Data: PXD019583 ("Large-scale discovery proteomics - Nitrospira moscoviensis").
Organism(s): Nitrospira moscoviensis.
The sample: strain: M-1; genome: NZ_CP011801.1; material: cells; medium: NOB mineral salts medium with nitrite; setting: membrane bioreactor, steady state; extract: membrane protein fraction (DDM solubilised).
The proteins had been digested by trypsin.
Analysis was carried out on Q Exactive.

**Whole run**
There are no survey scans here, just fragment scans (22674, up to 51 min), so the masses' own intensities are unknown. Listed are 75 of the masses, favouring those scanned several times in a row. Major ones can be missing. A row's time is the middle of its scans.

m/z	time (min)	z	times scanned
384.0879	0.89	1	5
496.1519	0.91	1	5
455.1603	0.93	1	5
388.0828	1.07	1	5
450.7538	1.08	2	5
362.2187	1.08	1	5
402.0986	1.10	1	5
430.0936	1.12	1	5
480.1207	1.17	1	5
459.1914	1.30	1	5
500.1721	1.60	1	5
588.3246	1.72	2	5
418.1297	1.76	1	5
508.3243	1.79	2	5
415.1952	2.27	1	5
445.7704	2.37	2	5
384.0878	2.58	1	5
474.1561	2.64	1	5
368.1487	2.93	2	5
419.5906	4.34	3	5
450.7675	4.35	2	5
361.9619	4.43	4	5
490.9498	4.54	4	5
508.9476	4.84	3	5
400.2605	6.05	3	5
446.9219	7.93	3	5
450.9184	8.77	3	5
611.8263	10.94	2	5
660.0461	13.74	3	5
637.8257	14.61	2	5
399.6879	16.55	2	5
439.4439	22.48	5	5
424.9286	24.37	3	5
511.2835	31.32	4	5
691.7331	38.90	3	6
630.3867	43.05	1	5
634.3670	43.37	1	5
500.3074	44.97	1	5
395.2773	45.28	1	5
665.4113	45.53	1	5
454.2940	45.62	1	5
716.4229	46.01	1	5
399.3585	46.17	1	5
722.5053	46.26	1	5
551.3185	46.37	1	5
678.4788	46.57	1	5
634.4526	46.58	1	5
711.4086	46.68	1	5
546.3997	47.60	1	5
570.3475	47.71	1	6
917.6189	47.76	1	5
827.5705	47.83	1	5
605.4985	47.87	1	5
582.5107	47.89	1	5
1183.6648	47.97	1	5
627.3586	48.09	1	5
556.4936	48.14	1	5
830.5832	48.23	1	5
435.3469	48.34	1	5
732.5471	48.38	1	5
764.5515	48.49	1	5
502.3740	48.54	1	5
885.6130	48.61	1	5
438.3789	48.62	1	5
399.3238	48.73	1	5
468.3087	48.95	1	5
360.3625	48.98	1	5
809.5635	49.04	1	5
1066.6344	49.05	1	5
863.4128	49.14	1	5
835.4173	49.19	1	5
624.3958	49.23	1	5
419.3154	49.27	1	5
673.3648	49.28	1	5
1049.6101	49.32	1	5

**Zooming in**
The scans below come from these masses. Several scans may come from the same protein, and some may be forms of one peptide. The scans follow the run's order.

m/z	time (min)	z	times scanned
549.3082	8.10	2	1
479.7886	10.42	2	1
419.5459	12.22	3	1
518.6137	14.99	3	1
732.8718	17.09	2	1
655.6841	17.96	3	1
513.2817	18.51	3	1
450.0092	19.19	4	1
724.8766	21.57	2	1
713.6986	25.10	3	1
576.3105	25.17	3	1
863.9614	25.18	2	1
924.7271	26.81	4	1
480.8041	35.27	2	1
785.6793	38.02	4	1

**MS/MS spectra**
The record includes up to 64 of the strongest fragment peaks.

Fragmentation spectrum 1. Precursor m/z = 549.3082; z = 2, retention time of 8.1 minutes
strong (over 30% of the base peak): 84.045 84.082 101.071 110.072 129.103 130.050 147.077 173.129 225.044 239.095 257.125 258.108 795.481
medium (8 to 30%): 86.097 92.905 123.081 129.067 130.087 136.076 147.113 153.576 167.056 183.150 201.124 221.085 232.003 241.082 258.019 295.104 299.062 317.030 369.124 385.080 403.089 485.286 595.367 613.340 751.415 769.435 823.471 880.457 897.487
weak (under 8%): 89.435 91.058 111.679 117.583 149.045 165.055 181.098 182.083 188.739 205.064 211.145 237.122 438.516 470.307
Matched peaks: 147.077: y1, 769.435: y6, 897.487: y7, 201.124: b2, 485.286: b4, 613.340: b5, 823.471: b7, 129.067: y1-H2O, 130.050: y1-NH3, 257.125: y2-H2O, 258.108: y2-NH3, 880.457: y7-NH3, 173.129: a2, 795.481: a7, 84.045: Imm-Q-NH3, 86.097: Imm-L/I, 101.071: Imm-Q
Matches:
  TVQRQPIQQ - almost certain, 99%
From: Phosphatidylglycerol--prolipoprotein diacylglyceryl transferase (lgt, A0A0K2GDI3)

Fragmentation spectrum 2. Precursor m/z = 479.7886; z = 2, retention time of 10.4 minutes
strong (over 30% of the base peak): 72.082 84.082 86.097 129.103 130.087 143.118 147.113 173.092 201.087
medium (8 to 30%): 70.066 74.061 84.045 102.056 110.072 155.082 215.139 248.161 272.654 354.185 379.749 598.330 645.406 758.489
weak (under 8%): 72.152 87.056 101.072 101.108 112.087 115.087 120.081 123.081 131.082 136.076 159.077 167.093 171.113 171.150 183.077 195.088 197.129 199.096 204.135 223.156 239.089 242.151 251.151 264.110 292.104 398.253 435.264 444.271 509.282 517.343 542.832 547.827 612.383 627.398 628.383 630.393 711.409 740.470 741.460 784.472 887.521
Matched peaks: 147.113: y1, 248.161: y2, 517.343: y4, 598.330: b6, 711.409: b7, 130.087: y1-NH3, 784.472: y7-H2O, 129.103: a2, 72.082: Imm-V, 74.061: Imm-T, 84.082: Imm-K-NH3, 86.097: Imm-L/I, 101.108: Imm-K, 112.087: Imm-R-NH3
Matches:
  VGAVDRLTK - less likely, 25%
  something unlisted - more likely than not, 75%
From: Peptidase U62 (pmbA, A0A0K2GA68), if the peptide is right

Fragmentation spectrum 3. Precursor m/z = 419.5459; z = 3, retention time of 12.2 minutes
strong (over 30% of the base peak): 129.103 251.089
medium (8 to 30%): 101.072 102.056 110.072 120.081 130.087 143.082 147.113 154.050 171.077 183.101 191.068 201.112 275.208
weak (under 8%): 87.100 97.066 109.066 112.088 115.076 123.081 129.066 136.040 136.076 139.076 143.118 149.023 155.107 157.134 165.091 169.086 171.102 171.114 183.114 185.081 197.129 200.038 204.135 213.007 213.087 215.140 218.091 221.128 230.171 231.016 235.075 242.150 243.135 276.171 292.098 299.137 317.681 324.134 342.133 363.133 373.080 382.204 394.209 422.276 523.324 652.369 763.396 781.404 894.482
Matched peaks: 147.113: y1, 275.208: y2, 422.276: y3, 523.324: y4, 652.369: y5, 781.404: y6, 235.075: b2, 292.098: b3, 363.133: b4, 129.103: y1-H2O, 130.087: y1-NH3, 317.681: y5-H2O++, 763.396: y6-H2O, 382.204: y6-H2O++, 171.077: b2-CH4SO, 299.137: b4-CH4SO, 242.150: internal GAL, 102.056: Imm-E, 120.081: Imm-F
Matches:
  SM[Oxidation]GALEETFKK - almost certain, 99%
From: Stress-induced protein (NITMOv2_2080, A0A0K2GD28)

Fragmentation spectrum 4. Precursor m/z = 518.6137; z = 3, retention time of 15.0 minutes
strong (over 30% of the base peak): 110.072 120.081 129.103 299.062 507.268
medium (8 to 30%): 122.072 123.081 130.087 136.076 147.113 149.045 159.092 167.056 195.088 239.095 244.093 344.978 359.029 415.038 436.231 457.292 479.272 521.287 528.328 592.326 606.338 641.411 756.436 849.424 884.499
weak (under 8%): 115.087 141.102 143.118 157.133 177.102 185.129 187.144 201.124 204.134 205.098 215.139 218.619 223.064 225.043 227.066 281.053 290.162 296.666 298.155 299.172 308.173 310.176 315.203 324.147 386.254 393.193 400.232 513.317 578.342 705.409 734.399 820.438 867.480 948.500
Matched peaks: 147.113: y1, 521.287: y4, 592.326: y5, 296.666: y5++, 705.409: y6, 820.438: y7, 948.500: y8, 195.088: b2, 308.173: b3, 436.231: b4, 218.619: b4++, 507.268: b5, 606.338: b6, 734.399: b7, 849.424: b8, 129.103: y1-H2O, 130.087: y1-NH3, 386.254: y3-CH4SO, 457.292: y4-CH4SO, 528.328: y5-CH4SO, 641.411: y6-CH4SO, 756.436: y7-CH4SO, 884.499: y8-CH4SO, 290.162: b3-H2O, 479.272: a5, 578.342: a6, 299.172: internal GLQ, 110.072: Imm-H
Matches:
  HGLQAVQDLAAM[Oxidation]RK - almost certain, 99%
From: Stress-induced protein (NITMOv2_2080, A0A0K2GD28)

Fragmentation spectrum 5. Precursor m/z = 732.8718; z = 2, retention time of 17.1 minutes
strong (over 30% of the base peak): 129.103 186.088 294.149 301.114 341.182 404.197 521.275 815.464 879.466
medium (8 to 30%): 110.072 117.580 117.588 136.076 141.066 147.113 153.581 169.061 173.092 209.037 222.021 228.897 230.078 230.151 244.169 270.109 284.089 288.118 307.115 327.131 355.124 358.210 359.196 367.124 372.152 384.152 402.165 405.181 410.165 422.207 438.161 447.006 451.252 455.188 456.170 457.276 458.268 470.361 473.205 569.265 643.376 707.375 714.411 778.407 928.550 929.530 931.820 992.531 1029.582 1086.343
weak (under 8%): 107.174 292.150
Matched peaks: 147.113: y1, 294.149: y2, 422.207: y3, 521.275: y4, 707.375: y6, 778.407: y7, 879.466: y8, 186.088: b2, 301.114: b3, 372.152: b4, 473.205: b5, 129.103: y1-H2O, 230.151: y2-CH4SO, 358.210: y3-CH4SO, 404.197: y3-H2O, 405.181: y3-NH3, 457.276: y4-CH4SO, 643.376: y6-CH4SO, 714.411: y7-CH4SO, 815.464: y8-CH4SO, 928.550: y9-CH4SO, 169.061: b2-NH3, 284.089: b3-NH3, 355.124: b4-NH3, 455.188: b5-H2O, 456.170: b5-NH3, 173.092: internal AT, 230.078: internal ND, 270.109: internal DAT-H2O, 288.118: internal DAT, 402.165: internal NDAT
Matches:
  ANDATITASVVQM[Oxidation]K - almost certain, 99%
From: Stress-induced protein (NITMOv2_2080, A0A0K2GD28)

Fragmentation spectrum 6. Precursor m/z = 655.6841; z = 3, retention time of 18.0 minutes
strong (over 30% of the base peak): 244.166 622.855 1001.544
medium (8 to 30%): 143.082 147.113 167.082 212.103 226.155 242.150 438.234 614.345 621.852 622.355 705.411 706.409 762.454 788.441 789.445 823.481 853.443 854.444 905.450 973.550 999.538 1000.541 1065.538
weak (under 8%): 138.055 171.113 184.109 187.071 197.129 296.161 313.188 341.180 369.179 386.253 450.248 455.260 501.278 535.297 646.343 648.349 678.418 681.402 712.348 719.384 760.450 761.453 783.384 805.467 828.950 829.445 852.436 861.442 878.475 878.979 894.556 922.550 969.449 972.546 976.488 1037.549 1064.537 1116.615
Matched peaks: 147.113: y1, 450.248: y3, 712.348: y5, 783.384: y6, 969.449: y8, 143.082: b2, 242.150: b3, 313.188: b4, 823.481: b9, 922.550: b10, 386.253: y3-CH4SO, 501.278: y4-CH4SO, 648.349: y5-CH4SO, 719.384: y6-CH4SO, 905.450: y8-CH4SO, 976.488: y9-CH4SO, 852.436: y16-NH3++, 805.467: b9-H2O, 894.556: a10
Matches:
  AAVAVRAPSVAGEAFDRM[Oxidation]K isolated at M+3 - highly likely, 90%
From: Stress-induced protein (NITMOv2_2080, A0A0K2GD28)

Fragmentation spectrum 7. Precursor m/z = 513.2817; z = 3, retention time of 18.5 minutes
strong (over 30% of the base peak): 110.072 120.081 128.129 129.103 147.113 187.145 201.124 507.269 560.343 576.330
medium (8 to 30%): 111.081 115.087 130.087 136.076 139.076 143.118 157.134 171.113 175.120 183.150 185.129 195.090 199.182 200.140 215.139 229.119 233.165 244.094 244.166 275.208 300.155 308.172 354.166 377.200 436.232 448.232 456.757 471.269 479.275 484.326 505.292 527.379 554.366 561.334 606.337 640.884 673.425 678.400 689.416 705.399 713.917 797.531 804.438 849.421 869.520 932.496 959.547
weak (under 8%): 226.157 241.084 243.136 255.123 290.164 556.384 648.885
Relative to scan 4, this peptide measures about 16.00 Da lighter. The peaks in common include scan 4's b2, b3, b4, b5, b6, b8 and y1. Moved by the same mass: scan 4's y4 to 505.292, y5 to 576.330, y6 to 689.416, y7 to 804.438, y8 to 932.496.
Matched peaks: 147.113: y1, 505.292: y4, 576.330: y5, 689.416: y6, 804.438: y7, 932.496: y8, 195.090: b2, 308.172: b3, 436.232: b4, 507.269: b5, 606.337: b6, 849.421: b8, 129.103: y1-H2O, 130.087: y1-NH3, 290.164: b3-H2O, 479.275: a5, 300.155: internal DLA, 110.072: Imm-H
Matches:
  HGLQAVQDLAAMRK - almost certain, 99%
From: Stress-induced protein (NITMOv2_2080, A0A0K2GD28)

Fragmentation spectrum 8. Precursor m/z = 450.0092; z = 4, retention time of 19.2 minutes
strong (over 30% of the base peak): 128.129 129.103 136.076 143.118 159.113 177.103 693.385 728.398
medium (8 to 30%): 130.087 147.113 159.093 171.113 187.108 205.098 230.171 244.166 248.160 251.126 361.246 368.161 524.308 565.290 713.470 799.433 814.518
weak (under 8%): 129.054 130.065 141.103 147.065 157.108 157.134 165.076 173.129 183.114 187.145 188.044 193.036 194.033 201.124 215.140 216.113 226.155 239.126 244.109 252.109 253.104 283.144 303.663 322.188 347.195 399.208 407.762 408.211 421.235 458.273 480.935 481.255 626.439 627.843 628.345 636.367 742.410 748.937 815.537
Matched peaks: 147.113: y1, 244.166: y2, 626.439: y5, 713.470: y6, 814.518: y7, 407.762: y7++, 748.937: y12++, 187.108: b2, 480.935: b12+++, 129.103: y1-H2O, 130.087: y1-NH3, 226.155: y2-H2O, 283.144: b3-H2O, 159.113: a2, 408.211: internal NHR, 458.273: internal TSIR
Matches:
  SVNHRFLETSIRLPK - almost certain, 98%
From: Stress-induced protein (NITMOv2_2080, A0A0K2GD28)

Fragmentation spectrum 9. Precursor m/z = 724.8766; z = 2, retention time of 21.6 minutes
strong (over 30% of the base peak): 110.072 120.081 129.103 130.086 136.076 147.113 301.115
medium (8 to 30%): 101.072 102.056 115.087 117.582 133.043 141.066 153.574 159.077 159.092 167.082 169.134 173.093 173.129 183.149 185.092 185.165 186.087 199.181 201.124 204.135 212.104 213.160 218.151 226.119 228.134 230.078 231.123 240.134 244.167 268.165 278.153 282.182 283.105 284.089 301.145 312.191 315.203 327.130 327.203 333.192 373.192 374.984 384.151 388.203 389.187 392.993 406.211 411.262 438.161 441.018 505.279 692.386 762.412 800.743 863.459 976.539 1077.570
Against scan 5, the neutral mass is about 15.99 Da lighter. Recurring here: scan 5's b2, b3 and y1. Moved by the same mass: scan 5's y2 to 278.153, y3 to 406.211, y4 to 505.279, y7 to 762.412, y8 to 863.459.
Matched peaks: 147.113: y1, 278.153: y2, 406.211: y3, 505.279: y4, 762.412: y7, 863.459: y8, 976.539: y9, 186.087: b2, 301.115: b3, 129.103: y1-H2O, 130.086: y1-NH3, 388.203: y3-H2O, 389.187: y3-NH3, 373.192: y7-NH3++, 283.105: b3-H2O, 284.089: b3-NH3, 327.203: internal VVQ, 101.072: Imm-Q
Matches:
  ANDATITASVVQMK - almost certain, 99%
From: Stress-induced protein (NITMOv2_2080, A0A0K2GD28)

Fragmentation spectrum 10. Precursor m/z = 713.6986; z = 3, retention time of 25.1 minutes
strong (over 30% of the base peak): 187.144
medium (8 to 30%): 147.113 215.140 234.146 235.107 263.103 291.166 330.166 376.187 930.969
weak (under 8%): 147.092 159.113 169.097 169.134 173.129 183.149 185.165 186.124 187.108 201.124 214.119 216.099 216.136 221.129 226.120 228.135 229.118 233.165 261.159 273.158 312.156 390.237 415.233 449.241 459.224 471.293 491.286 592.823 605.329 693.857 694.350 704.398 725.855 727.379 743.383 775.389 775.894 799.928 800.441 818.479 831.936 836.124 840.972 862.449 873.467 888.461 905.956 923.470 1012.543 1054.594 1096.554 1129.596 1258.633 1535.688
Matched peaks: 147.113: y1, 234.146: y2, 291.166: y3, 390.237: y4, 491.286: y5, 605.329: y6, 704.398: y7, 725.855: y13++, 775.389: y14++, 831.936: y15++, 215.140: b2, 330.166: b3, 216.136: y2-H2O, 273.158: y3-H2O, 187.108: y4-NH3++, 1129.596: y11-CH4SO, 693.857: y13-CH4SO++, 799.928: y15-CH4SO++, 312.156: b3-H2O, 459.224: b4-H2O, 187.144: a2, 173.129: internal TV-CO, 186.124: internal VN-CO, 201.124: internal TV, 214.119: internal VN, 216.099: internal NT, 228.135: internal VQ, 229.118: internal LD, 233.165: internal FL-CO, 235.107: internal DF-CO, 261.159: internal FL, 263.103: internal DF, 376.187: internal LDF, 775.894: y14++ iso1
Matches:
  TLDFLVQEM[Oxidation]GREVNTVGSK - almost certain, 99%
From: Stress-induced protein (NITMOv2_2080, A0A0K2GD28)

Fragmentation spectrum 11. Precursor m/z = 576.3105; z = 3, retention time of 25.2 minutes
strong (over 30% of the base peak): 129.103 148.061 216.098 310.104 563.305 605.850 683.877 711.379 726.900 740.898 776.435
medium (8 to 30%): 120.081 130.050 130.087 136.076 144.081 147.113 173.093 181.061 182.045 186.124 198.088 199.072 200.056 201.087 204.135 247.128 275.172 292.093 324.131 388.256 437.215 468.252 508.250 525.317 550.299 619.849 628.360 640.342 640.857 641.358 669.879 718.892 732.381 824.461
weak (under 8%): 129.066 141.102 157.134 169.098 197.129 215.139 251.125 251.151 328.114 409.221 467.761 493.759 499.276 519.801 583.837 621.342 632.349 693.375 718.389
Matched peaks: 148.061: y1, 247.128: y2, 201.087: b2, 499.276: b8++, 563.305: b9++, 619.849: b10++, 683.877: b11++, 740.898: b12++, 130.050: y1-H2O, 732.381: b12-NH3++, 173.093: a2
Matches:
  AELERIREQIQNVE - almost certain, 99%
From: Stress-induced protein (NITMOv2_2080, A0A0K2GD28)

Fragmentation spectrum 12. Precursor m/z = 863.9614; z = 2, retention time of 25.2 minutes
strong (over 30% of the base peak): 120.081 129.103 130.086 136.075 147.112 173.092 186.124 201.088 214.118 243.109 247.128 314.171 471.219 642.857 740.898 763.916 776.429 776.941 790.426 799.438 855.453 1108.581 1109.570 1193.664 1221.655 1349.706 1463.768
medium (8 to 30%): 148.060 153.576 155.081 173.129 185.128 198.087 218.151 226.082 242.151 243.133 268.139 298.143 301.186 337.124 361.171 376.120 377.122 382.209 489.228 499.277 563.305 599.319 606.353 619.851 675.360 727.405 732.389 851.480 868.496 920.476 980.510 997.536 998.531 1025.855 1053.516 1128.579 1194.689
Same neutral mass as scan 11, at another charge and at about the same time. Shared peaks include scan 11's b2, b8++, b9++, b10++, b12++, y1 and y2.
Matched peaks: 148.060: y1, 247.128: y2, 361.171: y3, 489.228: y4, 1128.579: y9, 642.857: y10++, 763.916: y12++, 201.088: b2, 314.171: b3, 599.319: b5, 868.496: b7, 997.536: b8, 499.277: b8++, 563.305: b9++, 619.851: b10++, 740.898: b12++, 790.426: b13++, 471.219: y4-H2O, 851.480: b7-NH3, 980.510: b8-NH3, 1108.581: b9-NH3, 1221.655: b10-NH3, 1349.706: b11-NH3, 675.360: b11-NH3++, 1463.768: b12-NH3, 732.389: b12-NH3++, 173.092: a2, 855.453: parent-NH3++, 186.124: internal NV-CO, 214.118: internal NV, 242.151: internal QI, 243.109: internal QN, 243.133: internal EL, 998.531: b8 iso1
Matches:
  AELERIREQIQNVE - almost certain, 99%
From: Stress-induced protein (NITMOv2_2080, A0A0K2GD28)

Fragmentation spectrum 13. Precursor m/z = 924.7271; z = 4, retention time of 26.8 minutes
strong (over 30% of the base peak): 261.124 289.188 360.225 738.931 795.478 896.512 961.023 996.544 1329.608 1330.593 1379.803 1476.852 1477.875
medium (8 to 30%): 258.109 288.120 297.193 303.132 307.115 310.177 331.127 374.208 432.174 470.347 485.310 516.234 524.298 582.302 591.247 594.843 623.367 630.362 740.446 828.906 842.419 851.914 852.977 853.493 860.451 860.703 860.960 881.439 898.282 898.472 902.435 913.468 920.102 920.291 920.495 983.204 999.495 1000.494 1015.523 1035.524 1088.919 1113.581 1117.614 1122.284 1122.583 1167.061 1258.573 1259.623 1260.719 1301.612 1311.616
Matched peaks: 289.188: y3, 360.225: y4, 1379.803: y14, 1476.852: y15, 738.931: y15++, 795.478: y16++, 852.977: y17++, 896.512: y18++, 961.023: y19++, 996.544: y20++, 898.472: y26+++, 331.127: b4, 432.174: b5, 1258.573: b13, 1329.608: b14, 851.914: b17++, 1311.616: b14-H2O, 303.132: a4, 1301.612: a14, 258.109: internal EQ, 261.124: internal PY, 288.120: internal GET, 374.208: internal PYI, 582.302: internal PREQA
Matches:
  SGGETGTSAPREQAPYIAESDLPPGTERVAPVIAAAK isolated at M+2 - highly likely, 90%
From: Peptidoglycan-associated lipoprotein (pal, A0A0K2GBE8)

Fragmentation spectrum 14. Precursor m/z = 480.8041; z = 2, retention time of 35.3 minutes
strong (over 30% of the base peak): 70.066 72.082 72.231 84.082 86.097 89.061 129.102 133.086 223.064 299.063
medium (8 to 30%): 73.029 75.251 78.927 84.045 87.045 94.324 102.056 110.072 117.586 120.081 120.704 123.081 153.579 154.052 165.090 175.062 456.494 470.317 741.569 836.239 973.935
Matched peaks: 470.317: b4-H2O, 72.082: Imm-V, 84.045: Imm-Q-NH3, 84.082: Imm-K-NH3, 86.097: Imm-L/I, 120.081: Imm-F
Matches:
  KFLVGLQR - about even, 40%
  something unlisted - about even, 60%
From: Putative Glycogen debranching enzyme (NITMOv2_0997, A0A0K2G9A0), if the peptide is right

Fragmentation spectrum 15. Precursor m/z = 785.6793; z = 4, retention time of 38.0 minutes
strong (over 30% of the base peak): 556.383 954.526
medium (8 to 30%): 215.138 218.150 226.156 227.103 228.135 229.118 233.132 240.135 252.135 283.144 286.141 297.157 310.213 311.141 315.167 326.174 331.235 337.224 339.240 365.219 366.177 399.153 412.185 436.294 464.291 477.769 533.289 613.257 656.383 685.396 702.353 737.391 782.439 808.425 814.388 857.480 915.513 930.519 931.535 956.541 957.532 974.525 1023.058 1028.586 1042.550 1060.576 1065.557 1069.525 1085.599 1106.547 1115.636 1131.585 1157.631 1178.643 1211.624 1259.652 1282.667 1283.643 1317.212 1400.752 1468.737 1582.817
Matched peaks: 218.150: y2, 331.235: y3, 556.383: y5, 857.480: y8, 954.526: y9, 477.769: y9++, 228.135: b3, 315.167: b4, 1065.557: y10-NH3, 533.289: y10-NH3++, 297.157: b4-H2O, 1282.667: b26-H2O++, 286.141: internal DIG, 339.240: internal PKL, 399.153: internal PADD, 412.185: internal DQPA
Matches:
  LGGSIDIGLVAGFRDIVGLSDQPADDPKLAK isolated at M+2 - about even, 60%
  something unlisted - about even, 40%
From: Stress-induced protein (NITMOv2_2080, A0A0K2GD28), if the peptide is right

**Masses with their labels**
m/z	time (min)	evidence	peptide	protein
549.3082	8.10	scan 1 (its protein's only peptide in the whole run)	TVQRQPIQQ	lgt (rests on one peptide)
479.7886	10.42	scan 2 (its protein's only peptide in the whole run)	VGAVDRLTK (only a guess)	pmbA, if the peptide is right (rests on one peptide)
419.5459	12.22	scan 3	SM[Oxidation]GALEETFKK	Stress-induced protein (A0A0K2GD28)
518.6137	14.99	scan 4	HGLQAVQDLAAM[Oxidation]RK	Stress-induced protein (A0A0K2GD28)
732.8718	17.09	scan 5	ANDATITASVVQM[Oxidation]K	Stress-induced protein (A0A0K2GD28)
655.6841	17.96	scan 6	AAVAVRAPSVAGEAFDRM[Oxidation]K isolated at M+3	Stress-induced protein (A0A0K2GD28)
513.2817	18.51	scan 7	HGLQAVQDLAAMRK	Stress-induced protein (A0A0K2GD28)
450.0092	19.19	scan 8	SVNHRFLETSIRLPK	Stress-induced protein (A0A0K2GD28)
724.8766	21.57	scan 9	ANDATITASVVQMK	Stress-induced protein (A0A0K2GD28)
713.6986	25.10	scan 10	TLDFLVQEM[Oxidation]GREVNTVGSK	Stress-induced protein (A0A0K2GD28)
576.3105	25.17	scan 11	AELERIREQIQNVE	Stress-induced protein (A0A0K2GD28)
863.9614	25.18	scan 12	AELERIREQIQNVE	Stress-induced protein (A0A0K2GD28)
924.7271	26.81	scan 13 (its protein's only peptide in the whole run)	SGGETGTSAPREQAPYIAESDLPPGTERVAPVIAAAK isolated at M+2	pal (rests on one peptide)
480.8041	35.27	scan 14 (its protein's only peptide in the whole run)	KFLVGLQR (only a guess)	Putative Glycogen debranching enzyme (A0A0K2G9A0), if the peptide is right (rests on one peptide)
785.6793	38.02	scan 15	LGGSIDIGLVAGFRDIVGLSDQPADDPKLAK isolated at M+2 (uncertain)	Stress-induced protein (A0A0K2GD28), if the peptide is right

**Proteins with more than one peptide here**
- Scans 3, 4, 5, 6, 7, 8, 9, 10, 11 and 12: 7 peptides of Stress-induced protein (NITMOv2_2080, A0A0K2GD28). These scans cover residues 24-49, 133-146, 168-186 and 243-289 of its 289 residues. Scan 15 may belong here too.